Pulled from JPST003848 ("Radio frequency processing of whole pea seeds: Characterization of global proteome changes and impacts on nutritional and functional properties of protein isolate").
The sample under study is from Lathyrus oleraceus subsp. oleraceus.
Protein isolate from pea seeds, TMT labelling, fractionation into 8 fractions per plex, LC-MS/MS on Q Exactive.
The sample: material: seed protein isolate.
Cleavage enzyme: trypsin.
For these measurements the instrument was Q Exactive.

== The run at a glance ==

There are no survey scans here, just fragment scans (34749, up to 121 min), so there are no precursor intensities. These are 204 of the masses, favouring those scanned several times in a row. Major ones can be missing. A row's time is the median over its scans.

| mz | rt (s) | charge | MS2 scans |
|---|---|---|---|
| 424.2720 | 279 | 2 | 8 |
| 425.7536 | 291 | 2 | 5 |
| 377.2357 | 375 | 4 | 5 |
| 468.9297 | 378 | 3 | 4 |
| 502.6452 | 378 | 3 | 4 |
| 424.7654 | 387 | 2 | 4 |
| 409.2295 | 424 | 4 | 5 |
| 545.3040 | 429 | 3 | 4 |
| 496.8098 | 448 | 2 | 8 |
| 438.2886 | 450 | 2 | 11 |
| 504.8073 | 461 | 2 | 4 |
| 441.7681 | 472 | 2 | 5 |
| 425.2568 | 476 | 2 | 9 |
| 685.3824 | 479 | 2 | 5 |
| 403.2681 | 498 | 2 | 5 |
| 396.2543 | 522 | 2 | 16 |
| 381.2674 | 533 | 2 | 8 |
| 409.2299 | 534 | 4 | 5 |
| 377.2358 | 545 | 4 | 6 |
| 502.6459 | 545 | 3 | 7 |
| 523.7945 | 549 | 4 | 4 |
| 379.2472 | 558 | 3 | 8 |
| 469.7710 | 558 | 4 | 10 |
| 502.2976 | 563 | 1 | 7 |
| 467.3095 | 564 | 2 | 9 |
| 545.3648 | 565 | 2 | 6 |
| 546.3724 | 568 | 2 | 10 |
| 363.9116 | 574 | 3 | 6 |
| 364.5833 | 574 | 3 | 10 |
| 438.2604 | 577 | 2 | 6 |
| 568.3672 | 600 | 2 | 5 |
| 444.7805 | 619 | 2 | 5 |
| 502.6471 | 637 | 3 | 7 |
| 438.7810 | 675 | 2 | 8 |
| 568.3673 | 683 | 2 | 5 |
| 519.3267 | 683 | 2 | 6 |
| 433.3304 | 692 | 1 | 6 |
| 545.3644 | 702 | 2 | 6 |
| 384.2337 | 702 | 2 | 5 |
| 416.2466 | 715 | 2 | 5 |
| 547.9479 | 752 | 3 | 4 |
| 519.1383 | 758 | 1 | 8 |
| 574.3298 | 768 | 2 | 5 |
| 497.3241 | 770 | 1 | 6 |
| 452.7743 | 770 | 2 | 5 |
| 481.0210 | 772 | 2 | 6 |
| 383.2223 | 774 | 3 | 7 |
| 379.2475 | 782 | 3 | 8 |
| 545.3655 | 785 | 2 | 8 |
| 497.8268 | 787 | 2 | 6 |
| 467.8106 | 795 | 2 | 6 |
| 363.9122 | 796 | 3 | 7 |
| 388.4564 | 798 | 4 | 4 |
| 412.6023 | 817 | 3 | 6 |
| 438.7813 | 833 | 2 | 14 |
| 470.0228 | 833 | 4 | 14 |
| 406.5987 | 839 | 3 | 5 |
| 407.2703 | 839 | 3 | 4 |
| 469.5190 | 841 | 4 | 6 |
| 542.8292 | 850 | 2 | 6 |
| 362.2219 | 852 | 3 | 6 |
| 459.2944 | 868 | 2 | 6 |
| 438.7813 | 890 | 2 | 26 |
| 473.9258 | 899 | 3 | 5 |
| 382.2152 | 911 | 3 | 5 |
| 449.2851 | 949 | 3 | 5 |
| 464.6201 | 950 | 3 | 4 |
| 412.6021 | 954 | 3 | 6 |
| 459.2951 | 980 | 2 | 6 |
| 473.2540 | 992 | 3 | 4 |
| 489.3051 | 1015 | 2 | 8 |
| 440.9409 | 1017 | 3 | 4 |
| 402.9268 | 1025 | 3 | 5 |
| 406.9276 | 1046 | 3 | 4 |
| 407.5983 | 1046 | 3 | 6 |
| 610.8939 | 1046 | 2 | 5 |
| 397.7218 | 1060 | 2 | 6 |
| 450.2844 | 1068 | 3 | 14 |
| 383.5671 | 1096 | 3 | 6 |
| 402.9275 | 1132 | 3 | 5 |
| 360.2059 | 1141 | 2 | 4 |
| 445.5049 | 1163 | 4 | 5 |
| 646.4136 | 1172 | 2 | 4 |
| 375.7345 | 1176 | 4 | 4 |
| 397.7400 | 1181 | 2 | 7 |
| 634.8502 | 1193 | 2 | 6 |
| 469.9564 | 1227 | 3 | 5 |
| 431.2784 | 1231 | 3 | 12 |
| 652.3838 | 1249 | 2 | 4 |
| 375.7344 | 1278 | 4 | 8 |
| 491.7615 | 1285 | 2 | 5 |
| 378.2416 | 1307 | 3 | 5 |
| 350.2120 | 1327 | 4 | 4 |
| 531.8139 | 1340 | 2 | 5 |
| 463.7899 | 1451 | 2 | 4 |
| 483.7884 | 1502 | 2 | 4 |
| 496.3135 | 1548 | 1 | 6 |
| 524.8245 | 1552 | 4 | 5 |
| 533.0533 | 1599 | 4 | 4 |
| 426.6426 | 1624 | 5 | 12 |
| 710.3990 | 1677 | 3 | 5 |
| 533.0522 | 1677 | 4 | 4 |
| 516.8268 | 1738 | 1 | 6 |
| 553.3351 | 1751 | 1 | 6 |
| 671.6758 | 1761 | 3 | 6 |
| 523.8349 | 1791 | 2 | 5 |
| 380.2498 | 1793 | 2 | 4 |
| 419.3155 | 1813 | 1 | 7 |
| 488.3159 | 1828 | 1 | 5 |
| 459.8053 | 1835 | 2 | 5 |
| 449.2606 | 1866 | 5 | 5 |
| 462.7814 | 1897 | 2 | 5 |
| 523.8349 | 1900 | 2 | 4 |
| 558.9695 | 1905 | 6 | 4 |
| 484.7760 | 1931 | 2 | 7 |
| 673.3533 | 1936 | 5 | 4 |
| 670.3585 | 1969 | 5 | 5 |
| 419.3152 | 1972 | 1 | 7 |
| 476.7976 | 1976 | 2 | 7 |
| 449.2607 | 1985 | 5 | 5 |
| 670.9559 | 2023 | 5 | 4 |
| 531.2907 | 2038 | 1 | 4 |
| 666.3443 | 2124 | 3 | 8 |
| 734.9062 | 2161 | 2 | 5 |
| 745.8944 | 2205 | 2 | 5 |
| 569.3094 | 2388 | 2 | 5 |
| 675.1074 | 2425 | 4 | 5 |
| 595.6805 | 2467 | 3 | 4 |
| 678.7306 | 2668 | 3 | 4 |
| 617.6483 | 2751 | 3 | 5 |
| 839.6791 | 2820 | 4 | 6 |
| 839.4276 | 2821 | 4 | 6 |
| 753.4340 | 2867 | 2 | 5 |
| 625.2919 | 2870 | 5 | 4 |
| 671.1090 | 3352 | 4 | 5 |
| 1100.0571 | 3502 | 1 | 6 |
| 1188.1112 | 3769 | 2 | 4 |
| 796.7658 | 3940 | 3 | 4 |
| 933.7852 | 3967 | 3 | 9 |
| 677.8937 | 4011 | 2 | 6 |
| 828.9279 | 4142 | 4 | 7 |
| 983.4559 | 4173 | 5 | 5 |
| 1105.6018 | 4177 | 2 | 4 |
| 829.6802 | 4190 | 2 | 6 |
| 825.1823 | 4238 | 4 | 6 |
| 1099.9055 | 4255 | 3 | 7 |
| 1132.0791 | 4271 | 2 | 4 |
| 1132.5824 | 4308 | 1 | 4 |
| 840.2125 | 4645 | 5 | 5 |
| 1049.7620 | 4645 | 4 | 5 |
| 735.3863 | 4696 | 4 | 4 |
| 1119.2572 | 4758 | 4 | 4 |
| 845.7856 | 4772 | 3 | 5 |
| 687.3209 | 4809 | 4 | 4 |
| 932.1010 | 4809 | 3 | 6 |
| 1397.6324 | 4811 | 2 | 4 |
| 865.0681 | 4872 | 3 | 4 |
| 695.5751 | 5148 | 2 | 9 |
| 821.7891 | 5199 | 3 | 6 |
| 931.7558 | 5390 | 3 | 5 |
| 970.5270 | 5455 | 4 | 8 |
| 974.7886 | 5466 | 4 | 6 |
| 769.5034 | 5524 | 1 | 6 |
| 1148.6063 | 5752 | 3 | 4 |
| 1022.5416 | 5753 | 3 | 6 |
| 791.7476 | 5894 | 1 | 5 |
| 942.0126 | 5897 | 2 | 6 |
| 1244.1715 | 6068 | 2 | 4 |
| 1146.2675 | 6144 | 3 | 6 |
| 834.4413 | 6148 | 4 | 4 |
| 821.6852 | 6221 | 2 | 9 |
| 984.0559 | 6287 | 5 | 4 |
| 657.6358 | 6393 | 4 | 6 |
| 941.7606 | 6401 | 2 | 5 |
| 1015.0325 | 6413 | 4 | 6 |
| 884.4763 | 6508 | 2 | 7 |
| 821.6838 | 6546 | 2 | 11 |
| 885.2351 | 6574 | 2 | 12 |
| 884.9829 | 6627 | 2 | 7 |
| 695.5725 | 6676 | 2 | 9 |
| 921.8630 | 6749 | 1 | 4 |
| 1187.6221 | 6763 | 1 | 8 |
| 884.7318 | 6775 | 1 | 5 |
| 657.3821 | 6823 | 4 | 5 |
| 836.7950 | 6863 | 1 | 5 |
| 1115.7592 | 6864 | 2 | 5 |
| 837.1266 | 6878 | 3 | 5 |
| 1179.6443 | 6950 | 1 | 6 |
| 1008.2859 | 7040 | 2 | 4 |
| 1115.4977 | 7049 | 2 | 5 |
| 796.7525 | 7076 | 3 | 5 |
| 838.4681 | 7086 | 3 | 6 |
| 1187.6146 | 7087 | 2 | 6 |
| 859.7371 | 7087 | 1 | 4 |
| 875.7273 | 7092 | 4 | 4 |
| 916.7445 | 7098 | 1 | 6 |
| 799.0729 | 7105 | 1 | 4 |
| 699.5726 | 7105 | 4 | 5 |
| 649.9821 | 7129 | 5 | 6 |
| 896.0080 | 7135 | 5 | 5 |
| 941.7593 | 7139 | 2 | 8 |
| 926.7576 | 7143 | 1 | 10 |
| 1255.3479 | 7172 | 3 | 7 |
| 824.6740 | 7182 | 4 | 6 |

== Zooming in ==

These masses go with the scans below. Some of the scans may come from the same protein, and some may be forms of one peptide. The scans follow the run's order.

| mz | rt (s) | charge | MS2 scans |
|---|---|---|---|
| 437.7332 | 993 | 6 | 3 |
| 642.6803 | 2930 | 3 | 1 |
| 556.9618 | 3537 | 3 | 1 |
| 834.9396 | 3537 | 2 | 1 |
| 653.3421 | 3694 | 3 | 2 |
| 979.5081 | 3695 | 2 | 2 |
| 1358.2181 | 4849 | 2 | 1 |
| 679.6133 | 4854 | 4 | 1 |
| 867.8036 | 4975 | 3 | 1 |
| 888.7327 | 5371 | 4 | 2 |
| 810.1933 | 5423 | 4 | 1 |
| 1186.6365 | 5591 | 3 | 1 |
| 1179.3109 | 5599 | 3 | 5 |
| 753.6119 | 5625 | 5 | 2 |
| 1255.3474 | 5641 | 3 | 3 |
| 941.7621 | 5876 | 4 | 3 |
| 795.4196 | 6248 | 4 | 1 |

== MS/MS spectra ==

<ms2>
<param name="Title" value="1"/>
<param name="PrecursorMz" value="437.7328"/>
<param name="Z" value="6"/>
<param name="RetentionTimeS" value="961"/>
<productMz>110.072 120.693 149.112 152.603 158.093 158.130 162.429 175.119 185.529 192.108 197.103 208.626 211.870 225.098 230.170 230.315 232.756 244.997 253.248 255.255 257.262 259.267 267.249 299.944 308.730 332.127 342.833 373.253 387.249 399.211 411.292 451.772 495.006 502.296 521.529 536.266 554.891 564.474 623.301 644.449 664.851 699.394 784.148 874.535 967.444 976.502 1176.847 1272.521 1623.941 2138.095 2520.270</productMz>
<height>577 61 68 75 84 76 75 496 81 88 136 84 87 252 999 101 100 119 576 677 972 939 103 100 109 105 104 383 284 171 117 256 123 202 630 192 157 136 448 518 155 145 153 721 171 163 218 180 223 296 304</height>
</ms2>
Annotated peaks: 110.072: imm. H | 158.093: y1-NH3 | 175.119: y1 | 230.170: tag ion | 387.249: b3(2+) | 399.211: y3 | 451.772: b4(2+) | 536.266: y4 | 623.301: y5 | 644.449: b2
Matches:
* [TMT6plex]-GK[TMT6plex]EEEEK[TMT6plex]EQSHSHSHR (confidence 90%)
From: Legumin J (LEGJ, P05692)

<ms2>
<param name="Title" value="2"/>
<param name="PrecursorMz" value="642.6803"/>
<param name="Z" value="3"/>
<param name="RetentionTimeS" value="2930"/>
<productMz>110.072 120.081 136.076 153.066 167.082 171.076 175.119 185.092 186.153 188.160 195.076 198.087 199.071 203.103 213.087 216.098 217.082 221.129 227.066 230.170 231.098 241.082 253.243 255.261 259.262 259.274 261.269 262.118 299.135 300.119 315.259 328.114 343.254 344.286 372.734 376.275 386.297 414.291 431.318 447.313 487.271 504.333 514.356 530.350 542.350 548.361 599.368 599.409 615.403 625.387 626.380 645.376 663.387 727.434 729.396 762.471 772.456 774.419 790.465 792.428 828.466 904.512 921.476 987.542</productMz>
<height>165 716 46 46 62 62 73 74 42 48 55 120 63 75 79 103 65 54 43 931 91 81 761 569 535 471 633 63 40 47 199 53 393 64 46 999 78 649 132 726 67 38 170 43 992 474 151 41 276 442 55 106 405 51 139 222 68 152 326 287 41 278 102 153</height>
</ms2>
Annotated peaks: 120.081: imm. F | 198.087: NT-H2O internal | 199.071: DT-H2O internal | 203.103: TE-CO internal | 213.087: TE-H2O internal | 216.098: NT internal | 217.082: DT internal | 230.170: tag ion | 231.098: TE internal | 262.118: FN internal | 315.259: a1 | 343.254: b1 | 376.275: y1 | 386.297: a2 | 414.291: b2 | 447.313: y2 | 514.356: a3 | 530.350: y3-H2O | 542.350: b3 | 548.361: y3 | 625.387: b4-H2O | 645.376: y4-H2O | 663.387: y4 | 762.471: a5 | 772.456: b5-H2O | 774.419: y5-H2O | 790.465: b5 | 792.428: y5 | 904.512: b6 | 921.476: y6 | 987.542: b7-H2O
Matches:
* [TMT6plex]-LAQTFNTEEDTAK[TMT6plex] (confidence 99%)
From: Legumin J (LEGJ, P05692) (or a close relative)

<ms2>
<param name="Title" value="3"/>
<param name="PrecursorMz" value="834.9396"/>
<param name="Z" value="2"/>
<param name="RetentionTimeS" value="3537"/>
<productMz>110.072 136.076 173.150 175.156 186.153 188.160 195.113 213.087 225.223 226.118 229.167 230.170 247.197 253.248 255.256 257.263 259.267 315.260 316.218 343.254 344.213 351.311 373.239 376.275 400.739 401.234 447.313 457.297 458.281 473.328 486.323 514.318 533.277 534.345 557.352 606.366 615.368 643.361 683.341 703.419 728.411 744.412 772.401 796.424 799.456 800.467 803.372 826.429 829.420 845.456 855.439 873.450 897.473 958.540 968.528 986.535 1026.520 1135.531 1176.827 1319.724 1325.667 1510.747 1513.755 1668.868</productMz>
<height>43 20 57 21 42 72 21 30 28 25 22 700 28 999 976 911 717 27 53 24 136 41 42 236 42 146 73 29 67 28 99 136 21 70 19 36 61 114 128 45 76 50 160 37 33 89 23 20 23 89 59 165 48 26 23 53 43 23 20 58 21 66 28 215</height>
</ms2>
Annotated peaks: 230.170: tag ion | 316.218: a1 | 344.213: b1 | 373.239: a2 | 376.275: y1 | 401.234: b2 | 447.313: y2 | 486.323: a3 | 514.318: b3 | 534.345: y3 | 615.368: a4 | 643.361: b4 | 683.341: y4 | 744.412: a5 | 772.401: b5 | 796.424: y5 | 826.429: parent-NH3(2+) | 845.456: a6 | 855.439: b6-H2O | 873.450: b6 | 897.473: y6 | 958.540: a7 | 968.528: b7-H2O | 986.535: b7 | 1026.520: y7 | 1135.531: b8 | 1325.667: y10 | 1668.868: parent
Matches:
* [+229.1629]-NGLEETIC[+45.9877]SAK[+229.1629] (confidence 90%)
From: Legumin J (LEGJ, P05692) (or a close relative)

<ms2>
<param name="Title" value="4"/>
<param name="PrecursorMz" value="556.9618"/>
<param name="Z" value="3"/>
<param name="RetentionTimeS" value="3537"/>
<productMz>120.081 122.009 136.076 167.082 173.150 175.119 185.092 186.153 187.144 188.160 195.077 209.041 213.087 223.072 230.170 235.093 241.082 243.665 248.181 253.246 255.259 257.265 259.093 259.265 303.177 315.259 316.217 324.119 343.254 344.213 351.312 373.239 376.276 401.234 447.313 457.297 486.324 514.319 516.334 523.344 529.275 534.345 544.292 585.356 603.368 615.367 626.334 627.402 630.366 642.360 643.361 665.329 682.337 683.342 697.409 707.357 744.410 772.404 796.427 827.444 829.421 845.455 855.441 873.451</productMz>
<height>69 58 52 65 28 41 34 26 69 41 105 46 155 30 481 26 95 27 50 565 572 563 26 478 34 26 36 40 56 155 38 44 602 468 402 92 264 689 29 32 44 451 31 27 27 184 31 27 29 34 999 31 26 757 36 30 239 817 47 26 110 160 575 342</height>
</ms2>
Same neutral mass as scan 3, in a different charge state and at about the same time. Shared peaks include scan 3's b4, b5, b6, y1, y2, y3, y4 and y5.
Annotated peaks: 230.170: tag ion | 241.082: EE-H2O internal | 259.093: EE internal | 316.217: a1 | 344.213: b1 | 373.239: a2 | 376.276: y1 | 401.234: b2 | 447.313: y2 | 486.324: a3 | 514.319: b3 | 516.334: y3-H2O | 534.345: y3 | 615.367: a4 | 626.334: b4-NH3 | 643.361: b4 | 665.329: y4-H2O | 683.342: y4 | 744.410: a5 | 772.404: b5 | 796.427: y5 | 845.455: a6 | 855.441: b6-H2O | 873.451: b6
Matches:
* [+229.1629]-NGLEETIC[+45.9877]SAK[+229.1629] (confidence 90%)
From: Legumin J (LEGJ, P05692) (or a close relative)

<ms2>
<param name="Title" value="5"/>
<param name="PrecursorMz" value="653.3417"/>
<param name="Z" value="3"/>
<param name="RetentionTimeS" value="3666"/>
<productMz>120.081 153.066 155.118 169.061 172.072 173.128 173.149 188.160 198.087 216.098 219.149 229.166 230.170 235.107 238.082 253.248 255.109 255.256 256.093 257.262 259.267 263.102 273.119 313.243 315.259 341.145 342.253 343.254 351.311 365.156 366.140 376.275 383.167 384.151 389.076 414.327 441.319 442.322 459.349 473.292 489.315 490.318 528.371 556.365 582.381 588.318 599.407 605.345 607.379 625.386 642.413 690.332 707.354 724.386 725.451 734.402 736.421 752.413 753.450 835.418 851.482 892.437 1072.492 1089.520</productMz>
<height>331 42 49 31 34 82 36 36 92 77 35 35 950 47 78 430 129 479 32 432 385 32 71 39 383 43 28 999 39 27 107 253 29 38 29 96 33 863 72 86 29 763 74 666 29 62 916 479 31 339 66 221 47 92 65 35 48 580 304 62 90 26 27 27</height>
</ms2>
Annotated peaks: 120.081: imm. F | 172.072: GN internal | 198.087: NT-H2O internal | 216.098: NT internal | 230.170: tag ion | 235.107: FD-CO internal | 255.109: GNT-H2O internal | 263.102: FD internal | 273.119: GNT internal | 315.259: a1 | 343.254: b1 | 376.275: y1 | 414.327: a2 | 442.322: b2 | 473.292: y2-NH3 | 490.318: y2 | 528.371: a3 | 556.365: b3 | 588.318: y3-NH3 | 605.345: y3 | 690.332: b4-NH3 | 707.354: b4 | 734.402: y4-H2O | 752.413: y4 | 835.418: b5 | 851.482: y5 | 892.437: b6 | 1089.520: b8-H2O
Matches:
* [+229.1629]-IVNC[+47.9847]QGNTVFDNK[+229.1629] (confidence 40%)
From: Legumin J (LEGJ, P05692), if the peptide is right

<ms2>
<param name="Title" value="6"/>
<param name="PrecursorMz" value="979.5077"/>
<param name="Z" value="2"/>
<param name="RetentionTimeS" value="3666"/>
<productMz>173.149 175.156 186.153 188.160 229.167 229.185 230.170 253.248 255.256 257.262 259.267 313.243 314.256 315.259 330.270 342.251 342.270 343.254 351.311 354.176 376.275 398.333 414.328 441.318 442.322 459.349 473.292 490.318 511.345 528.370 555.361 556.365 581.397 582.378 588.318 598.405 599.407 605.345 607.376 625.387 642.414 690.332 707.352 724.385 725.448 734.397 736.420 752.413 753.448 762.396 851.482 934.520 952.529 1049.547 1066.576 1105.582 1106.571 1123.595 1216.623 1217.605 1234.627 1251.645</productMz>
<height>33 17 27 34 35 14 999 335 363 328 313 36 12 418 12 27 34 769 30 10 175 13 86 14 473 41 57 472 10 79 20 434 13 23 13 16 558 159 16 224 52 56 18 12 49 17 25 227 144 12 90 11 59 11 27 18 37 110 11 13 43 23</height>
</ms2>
Annotated peaks: 230.170: tag ion | 315.259: a1 | 343.254: b1 | 376.275: y1 | 414.328: a2 | 442.322: b2 | 473.292: y2-NH3 | 490.318: y2 | 528.370: a3 | 556.365: b3 | 588.318: y3-NH3 | 605.345: y3 | 690.332: b4-NH3 | 707.352: b4 | 734.397: y4-H2O | 752.413: y4 | 851.482: y5 | 934.520: y6-H2O | 952.529: y6 | 1049.547: y7-NH3 | 1066.576: y7 | 1105.582: y8-H2O | 1106.571: y8-NH3 | 1123.595: y8 | 1234.627: y9-NH3 | 1251.645: y9
Matches:
* [+229.1629]-IVNC[+47.9847]QGNTVFDNK[+229.1629] (confidence 40%)
From: Legumin J (LEGJ, P05692), if the peptide is right

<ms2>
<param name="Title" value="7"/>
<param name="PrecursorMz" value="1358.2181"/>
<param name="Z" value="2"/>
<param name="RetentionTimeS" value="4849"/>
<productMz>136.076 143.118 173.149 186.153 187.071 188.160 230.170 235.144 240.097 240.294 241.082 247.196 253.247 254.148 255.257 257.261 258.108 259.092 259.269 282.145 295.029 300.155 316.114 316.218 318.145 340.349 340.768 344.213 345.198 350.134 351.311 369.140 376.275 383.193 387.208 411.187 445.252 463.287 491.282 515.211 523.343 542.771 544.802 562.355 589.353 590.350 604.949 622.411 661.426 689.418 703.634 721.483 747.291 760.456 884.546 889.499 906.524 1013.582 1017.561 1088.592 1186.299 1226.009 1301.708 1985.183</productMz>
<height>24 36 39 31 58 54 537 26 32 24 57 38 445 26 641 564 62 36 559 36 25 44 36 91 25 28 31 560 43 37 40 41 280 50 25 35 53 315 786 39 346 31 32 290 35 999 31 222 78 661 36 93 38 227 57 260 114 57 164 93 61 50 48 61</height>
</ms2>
Annotated peaks: 136.076: imm. Y | 187.071: GE internal | 230.170: tag ion | 240.097: EQ-H2O internal | 241.082: EE-H2O internal | 258.108: EQ internal | 259.092: EE internal | 282.145: VAE-H2O internal | 300.155: VAE internal | 316.114: GEE internal | 316.218: a1 | 344.213: b1 | 376.275: y1 | 463.287: a2 | 491.282: b2 | 523.343: y2 | 562.355: a3 | 590.350: b3 | 622.411: y3 | 661.426: a4 | 689.418: b4 | 721.483: y4 | 760.456: b5 | 884.546: y5 | 889.499: b6 | 1013.582: y6 | 1017.561: b7 | 1088.592: b8
Matches:
* [TMT6plex]-NFVVAEQAGEEEGLEYVVFK[TMT6plex] (confidence 99%)
From: Legumin J (LEGJ, P05692) (or a close relative)

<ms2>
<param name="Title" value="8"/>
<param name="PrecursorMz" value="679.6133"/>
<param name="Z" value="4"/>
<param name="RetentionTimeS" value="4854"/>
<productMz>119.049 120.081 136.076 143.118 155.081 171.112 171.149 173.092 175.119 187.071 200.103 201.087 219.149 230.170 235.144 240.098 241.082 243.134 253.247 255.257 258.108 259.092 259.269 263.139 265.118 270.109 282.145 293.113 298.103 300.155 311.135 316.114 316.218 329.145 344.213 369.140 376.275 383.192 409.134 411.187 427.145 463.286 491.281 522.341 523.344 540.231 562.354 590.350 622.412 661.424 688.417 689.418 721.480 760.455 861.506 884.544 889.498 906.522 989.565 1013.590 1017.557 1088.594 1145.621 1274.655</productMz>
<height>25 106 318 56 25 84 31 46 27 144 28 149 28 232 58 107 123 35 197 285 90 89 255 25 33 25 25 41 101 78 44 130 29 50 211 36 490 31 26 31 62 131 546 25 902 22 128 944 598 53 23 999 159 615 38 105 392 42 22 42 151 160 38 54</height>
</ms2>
Same neutral mass as scan 7, in a different charge state and at about the same time. The peaks in common include that scan's b7, b8, y1, y2, y3, y4, y5 and y6.
Annotated peaks: 120.081: imm. F | 136.076: imm. Y | 143.118: VA-CO internal | 171.112: VA internal | 173.092: AE-CO internal | 187.071: GE internal | 200.103: QA internal | 201.087: AE internal | 230.170: tag ion | 235.144: YV-CO internal | 240.098: EQ-H2O internal | 241.082: EE-H2O internal | 243.134: LE internal | 258.108: EQ internal | 259.092: EE internal | 263.139: YV internal | 265.118: EY-CO internal | 282.145: VAE-H2O internal | 293.113: EY internal | 298.103: GEE-H2O internal | 300.155: VAE internal | 311.135: AEQ-H2O internal | 316.114: GEE internal | 316.218: a1 | 329.145: AEQ internal | 344.213: b1 | 376.275: y1 | 463.286: a2 | 491.281: b2 | 523.344: y2 | 562.354: a3 | 590.350: b3 | 622.412: y3 | 661.424: a4 | 689.418: b4 | 721.480: y4 | 760.455: b5 | 861.506: a6 | 884.544: y5 | 889.498: b6 | 989.565: a7 | 1013.590: y6 | 1017.557: b7 | 1088.594: b8 | 1145.621: b9 | 1274.655: b10
Matches:
* [TMT6plex]-NFVVAEQAGEEEGLEYVVFK[TMT6plex] (confidence 99%)
From: Legumin J (LEGJ, P05692) (or a close relative)

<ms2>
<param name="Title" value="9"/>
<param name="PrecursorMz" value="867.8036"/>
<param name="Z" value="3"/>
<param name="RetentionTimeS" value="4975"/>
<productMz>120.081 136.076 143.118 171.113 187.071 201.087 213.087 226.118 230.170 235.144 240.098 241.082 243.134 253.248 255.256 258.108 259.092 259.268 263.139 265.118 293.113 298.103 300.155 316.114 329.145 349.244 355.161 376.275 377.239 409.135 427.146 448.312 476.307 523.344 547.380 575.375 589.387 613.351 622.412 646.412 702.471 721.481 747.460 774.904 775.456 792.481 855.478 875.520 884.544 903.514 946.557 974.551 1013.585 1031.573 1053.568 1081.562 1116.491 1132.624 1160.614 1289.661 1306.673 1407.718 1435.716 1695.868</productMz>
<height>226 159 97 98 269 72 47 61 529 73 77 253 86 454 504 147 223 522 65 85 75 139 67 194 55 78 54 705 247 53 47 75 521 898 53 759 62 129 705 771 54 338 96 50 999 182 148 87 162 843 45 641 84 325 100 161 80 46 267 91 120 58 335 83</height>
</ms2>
Relative to scan 7, the neutral mass is about 114.03 Da lighter. The peaks in common include scan 7's y1, y2, y3, y4, y5 and y6. Moved by the same mass: that scan's b2 to 377.239 (b1 here), b3 to 476.307 (b2 here), b4 to 575.375 (b3 here), b5 to 646.412 (b4 here), b6 to 775.456 (b5 here).
Annotated peaks: 120.081: imm. F | 136.076: imm. Y | 143.118: VA-CO internal | 171.113: VA internal | 187.071: GE internal | 201.087: AE internal | 230.170: tag ion | 235.144: YV-CO internal | 240.098: EQ-H2O internal | 241.082: EE-H2O internal | 243.134: LE internal | 258.108: EQ internal | 259.092: EE internal | 263.139: YV internal | 265.118: EY-CO internal | 293.113: EY internal | 298.103: GEE-H2O internal | 300.155: VAE internal | 316.114: GEE internal | 329.145: AEQ internal | 349.244: a1 | 376.275: y1 | 377.239: b1 | 448.312: a2 | 476.307: b2 | 523.344: y2 | 547.380: a3 | 575.375: b3 | 622.412: y3 | 646.412: b4 | 721.481: y4 | 747.460: a5 | 775.456: b5 | 875.520: a6 | 884.544: y5 | 903.514: b6 | 946.557: a7 | 974.551: b7 | 1013.585: y6 | 1031.573: b8 | 1132.624: a9 | 1160.614: b9 | 1289.661: b10
Matches:
* [TMT6plex]-FVVAEQAGEEEGLEYVVFK[TMT6plex] (confidence 99%)
From: Legumin J (LEGJ, P05692) (or a close relative)

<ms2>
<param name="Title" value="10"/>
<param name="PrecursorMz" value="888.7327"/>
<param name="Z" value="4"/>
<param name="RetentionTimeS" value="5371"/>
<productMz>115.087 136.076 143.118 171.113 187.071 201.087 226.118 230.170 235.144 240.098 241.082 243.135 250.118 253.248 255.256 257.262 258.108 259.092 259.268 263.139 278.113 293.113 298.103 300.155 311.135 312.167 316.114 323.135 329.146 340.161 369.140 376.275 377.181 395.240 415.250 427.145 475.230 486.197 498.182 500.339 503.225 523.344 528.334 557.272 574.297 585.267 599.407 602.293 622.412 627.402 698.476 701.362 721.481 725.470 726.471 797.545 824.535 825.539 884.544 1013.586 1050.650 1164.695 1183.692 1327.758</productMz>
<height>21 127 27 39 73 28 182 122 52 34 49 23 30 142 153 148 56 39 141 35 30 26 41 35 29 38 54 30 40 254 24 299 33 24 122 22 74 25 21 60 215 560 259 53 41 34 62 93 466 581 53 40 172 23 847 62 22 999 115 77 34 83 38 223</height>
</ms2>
Annotated peaks: no ion series assigned
Matches: no reliable match

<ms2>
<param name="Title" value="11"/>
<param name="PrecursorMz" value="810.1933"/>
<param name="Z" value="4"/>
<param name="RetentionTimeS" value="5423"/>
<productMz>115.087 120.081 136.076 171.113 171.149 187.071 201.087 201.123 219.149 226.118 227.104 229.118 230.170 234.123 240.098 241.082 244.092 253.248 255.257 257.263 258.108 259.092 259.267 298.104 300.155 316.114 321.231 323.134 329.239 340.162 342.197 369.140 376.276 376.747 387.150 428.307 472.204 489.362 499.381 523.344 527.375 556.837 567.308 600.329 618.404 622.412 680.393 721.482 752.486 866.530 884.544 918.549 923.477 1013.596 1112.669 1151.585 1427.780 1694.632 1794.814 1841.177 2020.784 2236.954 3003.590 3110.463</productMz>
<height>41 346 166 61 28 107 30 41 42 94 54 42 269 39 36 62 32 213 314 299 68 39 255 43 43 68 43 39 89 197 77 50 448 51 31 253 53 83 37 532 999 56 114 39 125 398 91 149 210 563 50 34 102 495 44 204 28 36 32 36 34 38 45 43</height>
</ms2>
Relative to scan 8, this peptide measures about 522.32 Da heavier. Recurring here: that scan's y1, y2, y3, y4 and y5. Shifted by that mass: scan 8's b1 to 866.530 (b6 here), b2 to 1013.596 (b7 here), b3 to 1112.669 (b8 here).
Annotated peaks: 120.081: imm. F | 136.076: imm. Y | 171.113: VA internal | 187.071: GE internal | 201.087: AE internal | 226.118: PQ internal | 230.170: tag ion | 240.098: EQ-H2O internal | 241.082: EE-H2O internal | 258.108: EQ internal | 259.092: EE internal | 298.104: GEE-H2O internal | 300.155: VAE internal | 316.114: GEE internal | 329.239: b1 | 340.162: PQN internal | 376.276: y1 | 387.150: AGEE internal | 428.307: b2 | 499.381: a3 | 523.344: y2 | 527.375: b3 | 622.412: y3 | 721.482: y4 | 752.486: b5 | 866.530: b6 | 884.544: y5 | 1013.596: b7 | 1112.669: b8
Matches:
* [TMT6plex]-VVVPQNFVVAEQAGEEEGLEYVVFK[TMT6plex] (confidence 99%)
From: Legumin J (LEGJ, P05692) (or a close relative)

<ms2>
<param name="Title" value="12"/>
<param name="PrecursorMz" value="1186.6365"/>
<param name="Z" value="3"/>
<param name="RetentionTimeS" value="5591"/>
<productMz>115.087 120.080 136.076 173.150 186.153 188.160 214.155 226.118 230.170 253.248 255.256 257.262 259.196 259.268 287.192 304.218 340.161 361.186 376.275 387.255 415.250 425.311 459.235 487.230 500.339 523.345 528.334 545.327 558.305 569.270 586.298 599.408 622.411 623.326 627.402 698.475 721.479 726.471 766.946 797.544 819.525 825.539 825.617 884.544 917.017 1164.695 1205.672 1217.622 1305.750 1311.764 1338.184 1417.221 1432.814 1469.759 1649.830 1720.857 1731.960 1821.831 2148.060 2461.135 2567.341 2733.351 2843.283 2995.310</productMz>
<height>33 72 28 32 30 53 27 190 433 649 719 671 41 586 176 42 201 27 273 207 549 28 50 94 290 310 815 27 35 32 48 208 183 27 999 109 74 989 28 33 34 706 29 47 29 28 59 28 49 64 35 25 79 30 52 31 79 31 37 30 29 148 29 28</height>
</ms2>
Compared with scan 11, the neutral mass is about 320.14 Da heavier. The peaks in common include that scan's y1, y2, y3, y4 and y5.
Annotated peaks: 120.080: imm. F | 136.076: imm. Y | 226.118: PQ internal | 230.170: tag ion | 259.196: a1 | 287.192: b1 | 340.161: PQN internal | 361.186: NFV internal | 376.275: y1 | 387.255: a2 | 415.250: b2 | 487.230: PQNF internal | 500.339: a3 | 523.345: y2 | 528.334: b3 | 586.298: PQNFV internal | 599.408: a4 | 622.411: y3 | 627.402: b4 | 698.475: a5 | 721.479: y4 | 726.471: b5 | 797.544: a6 | 825.539: b6 | 884.544: y5 | 1164.695: b9 | 1205.672: y8 | 1311.764: b10 | 1649.830: y12 | 1720.857: y13 | 2148.060: y17 | 2733.351: y22
Matches:
* [TMT6plex]-GQLVVVPQNFVVAEQAGEEEGLEYVVFK[TMT6plex] with a sodium ion in place of a proton (+21.982 Da) (unlocalised) (confidence 90%)
From: Legumin J (LEGJ, P05692) (or a close relative)

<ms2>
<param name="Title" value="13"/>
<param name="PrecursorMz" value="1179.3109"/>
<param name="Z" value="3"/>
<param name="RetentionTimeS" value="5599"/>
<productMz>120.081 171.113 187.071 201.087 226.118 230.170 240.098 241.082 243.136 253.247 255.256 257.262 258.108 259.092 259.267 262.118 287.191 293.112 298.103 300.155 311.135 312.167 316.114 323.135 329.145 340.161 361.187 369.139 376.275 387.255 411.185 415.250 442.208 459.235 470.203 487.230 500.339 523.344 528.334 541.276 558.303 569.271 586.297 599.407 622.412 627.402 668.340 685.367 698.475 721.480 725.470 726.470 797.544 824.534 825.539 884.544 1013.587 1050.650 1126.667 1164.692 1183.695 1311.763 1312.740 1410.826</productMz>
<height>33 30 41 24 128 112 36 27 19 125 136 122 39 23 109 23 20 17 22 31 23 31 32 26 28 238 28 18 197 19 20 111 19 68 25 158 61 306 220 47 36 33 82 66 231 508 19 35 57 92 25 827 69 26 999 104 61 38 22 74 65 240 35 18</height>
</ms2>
Against scan 12, this peptide measures about 21.98 Da lighter. The peaks in common include that scan's b6, b9, b10, y1, y2, y3, y4 and y5. Shifted by that mass: that scan's y8 to 1183.695.
Annotated peaks: 120.081: imm. F | 171.113: VA internal | 187.071: GE internal | 201.087: AE internal | 226.118: PQ internal | 230.170: tag ion | 240.098: EQ-H2O internal | 241.082: EE-H2O internal | 243.136: LE internal | 258.108: EQ internal | 259.092: EE internal | 262.118: NF internal | 287.191: b1 | 293.112: EY internal | 298.103: GEE-H2O internal | 300.155: VAE internal | 311.135: AEQ-H2O internal | 316.114: GEE internal | 329.145: AEQ internal | 340.161: PQN internal | 361.187: NFV internal | 376.275: y1 | 387.255: a2 | 415.250: b2 | 487.230: PQNF internal | 500.339: a3 | 523.344: y2 | 528.334: b3 | 586.297: PQNFV internal | 599.407: a4 | 622.412: y3 | 627.402: b4 | 685.367: PQNFVV internal | 698.475: a5 | 721.480: y4 | 726.470: b5 | 797.544: a6 | 825.539: b6 | 884.544: y5 | 1013.587: y6 | 1050.650: b8 | 1126.667: y7 | 1164.692: b9 | 1183.695: y8 | 1311.763: b10 | 1312.740: y9 | 1410.826: b11
Matches:
* [TMT6plex]-GQLVVVPQNFVVAEQAGEEEGLEYVVFK[TMT6plex] (confidence 99%)
From: Legumin J (LEGJ, P05692) (or a close relative)

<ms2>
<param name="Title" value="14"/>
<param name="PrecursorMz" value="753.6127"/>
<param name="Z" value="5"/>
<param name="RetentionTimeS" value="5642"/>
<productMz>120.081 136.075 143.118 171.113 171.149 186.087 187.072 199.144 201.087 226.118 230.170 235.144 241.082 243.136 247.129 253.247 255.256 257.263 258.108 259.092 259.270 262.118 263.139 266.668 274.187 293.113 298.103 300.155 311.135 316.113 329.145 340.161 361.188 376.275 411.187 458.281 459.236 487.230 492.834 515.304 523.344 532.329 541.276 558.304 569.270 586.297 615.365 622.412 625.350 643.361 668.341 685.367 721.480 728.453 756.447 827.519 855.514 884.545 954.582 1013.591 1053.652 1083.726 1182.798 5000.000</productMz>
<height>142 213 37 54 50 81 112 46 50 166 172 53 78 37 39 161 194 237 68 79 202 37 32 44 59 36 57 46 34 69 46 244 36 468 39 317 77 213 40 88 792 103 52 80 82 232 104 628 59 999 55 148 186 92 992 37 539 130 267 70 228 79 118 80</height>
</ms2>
Annotated peaks: 120.081: imm. F | 136.075: imm. Y | 143.118: VA-CO internal | 171.113: VA internal | 171.149: VV-CO internal | 186.087: GQ internal | 187.072: GE internal | 199.144: VV internal | 201.087: AE internal | 226.118: PQ internal | 230.170: tag ion | 235.144: YV-CO internal | 241.082: EE-H2O internal | 243.136: LE internal | 258.108: EQ internal | 259.092: EE internal | 262.118: NF internal | 263.139: YV internal | 293.113: EY internal | 298.103: GEE-H2O internal | 300.155: VAE internal | 311.135: AEQ-H2O internal | 316.113: GEE internal | 329.145: AEQ internal | 340.161: PQN internal | 361.188: NFV internal | 376.275: y1 | 458.281: b1 | 487.230: PQNF internal | 515.304: b2 | 523.344: y2 | 586.297: PQNFV internal | 615.365: a3 | 622.412: y3 | 625.350: b3-H2O | 643.361: b3 | 685.367: PQNFVV internal | 721.480: y4 | 728.453: a4 | 756.447: b4 | 827.519: a5 | 855.514: b5 | 884.545: y5 | 954.582: b6 | 1013.591: y6 | 1053.652: b7
Matches:
* [TMT6plex]-K[Succinyl]GQLVVVPQNFVVAEQAGEEEGLEYVVFK[TMT6plex] (confidence 40%)
From: Legumin J (LEGJ, P05692) (or a close relative), if the peptide is right

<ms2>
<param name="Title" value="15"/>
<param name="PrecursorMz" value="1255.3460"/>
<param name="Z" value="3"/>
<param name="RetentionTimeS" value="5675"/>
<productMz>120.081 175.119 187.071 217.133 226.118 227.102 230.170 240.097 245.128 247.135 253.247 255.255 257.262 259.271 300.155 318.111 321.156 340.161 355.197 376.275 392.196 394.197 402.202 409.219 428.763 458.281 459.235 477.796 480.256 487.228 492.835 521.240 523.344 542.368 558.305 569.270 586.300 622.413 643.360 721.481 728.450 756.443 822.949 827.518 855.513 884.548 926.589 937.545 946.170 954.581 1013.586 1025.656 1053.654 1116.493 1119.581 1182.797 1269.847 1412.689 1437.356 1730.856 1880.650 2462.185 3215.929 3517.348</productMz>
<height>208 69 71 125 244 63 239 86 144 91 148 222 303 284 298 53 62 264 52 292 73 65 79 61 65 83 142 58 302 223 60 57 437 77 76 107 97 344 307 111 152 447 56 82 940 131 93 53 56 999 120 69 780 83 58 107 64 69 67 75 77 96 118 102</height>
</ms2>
Annotated peaks: 120.081: imm. F | 187.071: GE internal | 226.118: PQ internal | 230.170: tag ion | 300.155: VAE internal | 340.161: PQN internal | 376.275: y1 | 458.281: b1 | 477.796: b6(2+) | 487.228: PQNF internal | 523.344: y2 | 586.300: PQNFV internal | 622.413: y3 | 643.360: b3 | 721.481: y4 | 728.450: a4 | 756.443: b4 | 827.518: a5 | 855.513: b5 | 884.548: y5 | 926.589: a6 | 954.581: b6 | 1013.586: y6 | 1025.656: a7 | 1053.654: b7
Matches:
* [TMT6plex]-K[Succinyl]GQLVVVPQNFVVAEQAGEEEGLEYVVFK[TMT6plex] (confidence 40%)
From: Legumin J (LEGJ, P05692) (or a close relative), if the peptide is right

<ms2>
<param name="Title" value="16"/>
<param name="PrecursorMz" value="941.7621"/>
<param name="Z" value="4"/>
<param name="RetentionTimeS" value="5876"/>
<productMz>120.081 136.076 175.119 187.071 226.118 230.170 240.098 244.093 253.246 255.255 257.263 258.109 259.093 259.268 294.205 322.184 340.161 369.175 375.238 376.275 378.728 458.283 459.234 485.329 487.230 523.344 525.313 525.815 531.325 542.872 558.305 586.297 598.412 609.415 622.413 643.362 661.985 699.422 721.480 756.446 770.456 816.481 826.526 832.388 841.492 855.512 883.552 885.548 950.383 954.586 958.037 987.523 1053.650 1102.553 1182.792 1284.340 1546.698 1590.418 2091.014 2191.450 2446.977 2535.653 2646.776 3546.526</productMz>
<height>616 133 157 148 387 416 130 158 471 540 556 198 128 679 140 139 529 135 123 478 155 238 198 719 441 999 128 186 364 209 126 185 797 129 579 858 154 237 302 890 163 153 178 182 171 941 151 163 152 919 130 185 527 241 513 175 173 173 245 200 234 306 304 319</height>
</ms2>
Annotated peaks: 120.081: imm. F | 136.076: imm. Y | 230.170: tag ion | 240.098: AGE-H2O internal | 258.109: AGE internal | 322.184: b3(2+) | 340.161: PQN internal | 376.275: y1 | 378.728: b4(2+) | 458.283: b1 | 487.230: PQNF internal | 523.344: y2 | 586.297: PQNFV internal | 622.413: y3 | 643.362: b3 | 721.480: y4 | 756.446: b4 | 855.512: b5 | 954.586: b6 | 1053.650: b7
Matches:
* [TMT6plex]-K[Succinyl]GQLVVVPQNFVVAEQAGEEEGLEYVVFK[TMT6plex] (confidence 40%)
From: Legumin J (LEGJ, P05692) (or a close relative), if the peptide is right

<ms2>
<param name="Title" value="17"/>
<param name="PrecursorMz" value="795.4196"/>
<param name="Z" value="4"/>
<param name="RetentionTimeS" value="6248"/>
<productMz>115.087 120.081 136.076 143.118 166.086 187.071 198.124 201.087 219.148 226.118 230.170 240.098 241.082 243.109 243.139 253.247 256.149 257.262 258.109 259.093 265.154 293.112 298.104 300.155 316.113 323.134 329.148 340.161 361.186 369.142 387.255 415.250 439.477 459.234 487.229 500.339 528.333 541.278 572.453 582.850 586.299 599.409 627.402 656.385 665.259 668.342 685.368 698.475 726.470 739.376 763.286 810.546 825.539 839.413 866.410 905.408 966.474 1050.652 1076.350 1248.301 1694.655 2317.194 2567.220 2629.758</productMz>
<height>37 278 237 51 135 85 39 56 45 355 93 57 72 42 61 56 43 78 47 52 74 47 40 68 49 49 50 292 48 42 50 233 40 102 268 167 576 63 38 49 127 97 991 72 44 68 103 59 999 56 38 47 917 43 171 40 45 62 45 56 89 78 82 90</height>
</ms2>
Compared with scan 13, this peptide measures about 357.26 Da lighter. Recurring here: that scan's b2, b3, b4, b5, b6 and b8. Moved by the same mass: scan 13's y2 to 166.086 (y1 here), y3 to 265.154 (y2 here).
Annotated peaks: 120.081: imm. F | 136.076: imm. Y | 166.086: y1 | 187.071: GE internal | 198.124: PQ-CO internal | 201.087: AE internal | 226.118: PQ internal | 230.170: tag ion | 240.098: EQ-H2O internal | 241.082: EE-H2O internal | 243.109: QN internal | 258.109: EQ internal | 259.093: EE internal | 265.154: y2 | 293.112: EY internal | 298.104: GEE-H2O internal | 300.155: VAE internal | 316.113: GEE internal | 329.148: AEQ internal | 340.161: PQN internal | 361.186: NFV internal | 387.255: a2 | 415.250: b2 | 487.229: PQNF internal | 500.339: a3 | 528.333: b3 | 586.299: PQNFV internal | 599.409: a4 | 627.402: b4 | 685.368: PQNFVV internal | 698.475: a5 | 726.470: b5 | 825.539: b6 | 1050.652: b8
Matches:
* [TMT6plex]-GQLVVVPQNFVVAEQAGEEEGLEYVVF (confidence 90%)
From: Legumin J (LEGJ, P05692) (or a close relative)

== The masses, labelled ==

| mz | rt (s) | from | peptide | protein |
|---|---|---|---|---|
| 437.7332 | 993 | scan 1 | [TMT6plex]-GK[TMT6plex]EEEEK[TMT6plex]EQSHSHSHR | LEGJ |
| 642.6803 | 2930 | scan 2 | [TMT6plex]-LAQTFNTEEDTAK[TMT6plex] | LEGJ (or a close relative) |
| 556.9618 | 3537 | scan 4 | [+229.1629]-NGLEETIC[+45.9877]SAK[+229.1629] | LEGJ (or a close relative) |
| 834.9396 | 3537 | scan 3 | [+229.1629]-NGLEETIC[+45.9877]SAK[+229.1629] | LEGJ (or a close relative) |
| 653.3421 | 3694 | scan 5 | [+229.1629]-IVNC[+47.9847]QGNTVFDNK[+229.1629] (only a guess) | LEGJ, if the peptide is right |
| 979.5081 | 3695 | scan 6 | [+229.1629]-IVNC[+47.9847]QGNTVFDNK[+229.1629] (only a guess) | LEGJ, if the peptide is right |
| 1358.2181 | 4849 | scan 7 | [TMT6plex]-NFVVAEQAGEEEGLEYVVFK[TMT6plex] | LEGJ (or a close relative) |
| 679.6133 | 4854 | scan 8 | [TMT6plex]-NFVVAEQAGEEEGLEYVVFK[TMT6plex] | LEGJ (or a close relative) |
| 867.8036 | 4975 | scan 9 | [TMT6plex]-FVVAEQAGEEEGLEYVVFK[TMT6plex] | LEGJ (or a close relative) |
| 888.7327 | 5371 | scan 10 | unknown | - |
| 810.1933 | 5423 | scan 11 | [TMT6plex]-VVVPQNFVVAEQAGEEEGLEYVVFK[TMT6plex] | LEGJ (or a close relative) |
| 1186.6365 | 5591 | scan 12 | [TMT6plex]-GQLVVVPQNFVVAEQAGEEEGLEYVVFK[TMT6plex] + a sodium ion in place of a proton (+21.982 Da) (site open) | LEGJ (or a close relative) |
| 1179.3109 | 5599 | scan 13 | [TMT6plex]-GQLVVVPQNFVVAEQAGEEEGLEYVVFK[TMT6plex] | LEGJ (or a close relative) |
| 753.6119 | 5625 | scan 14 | [TMT6plex]-K[Succinyl]GQLVVVPQNFVVAEQAGEEEGLEYVVFK[TMT6plex] (only a guess) | LEGJ (or a close relative), if the peptide is right |
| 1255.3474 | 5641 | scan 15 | [TMT6plex]-K[Succinyl]GQLVVVPQNFVVAEQAGEEEGLEYVVFK[TMT6plex] (only a guess) | LEGJ (or a close relative), if the peptide is right |
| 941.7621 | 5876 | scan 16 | [TMT6plex]-K[Succinyl]GQLVVVPQNFVVAEQAGEEEGLEYVVFK[TMT6plex] (only a guess) | LEGJ (or a close relative), if the peptide is right |
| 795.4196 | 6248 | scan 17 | [TMT6plex]-GQLVVVPQNFVVAEQAGEEEGLEYVVF | LEGJ (or a close relative) |

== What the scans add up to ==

- Scans 1, 2, 3, 4, 7, 8, 9, 11, 12, 13 and 17: 8 peptides of Legumin J (LEGJ, P05692). These scans cover residues 245-257, 283-298, 322-332 and 421-448 of its 503 residues. 7 of the peptides could also come from a close relative. Scans 5, 6, 14, 15 and 16 may belong here too.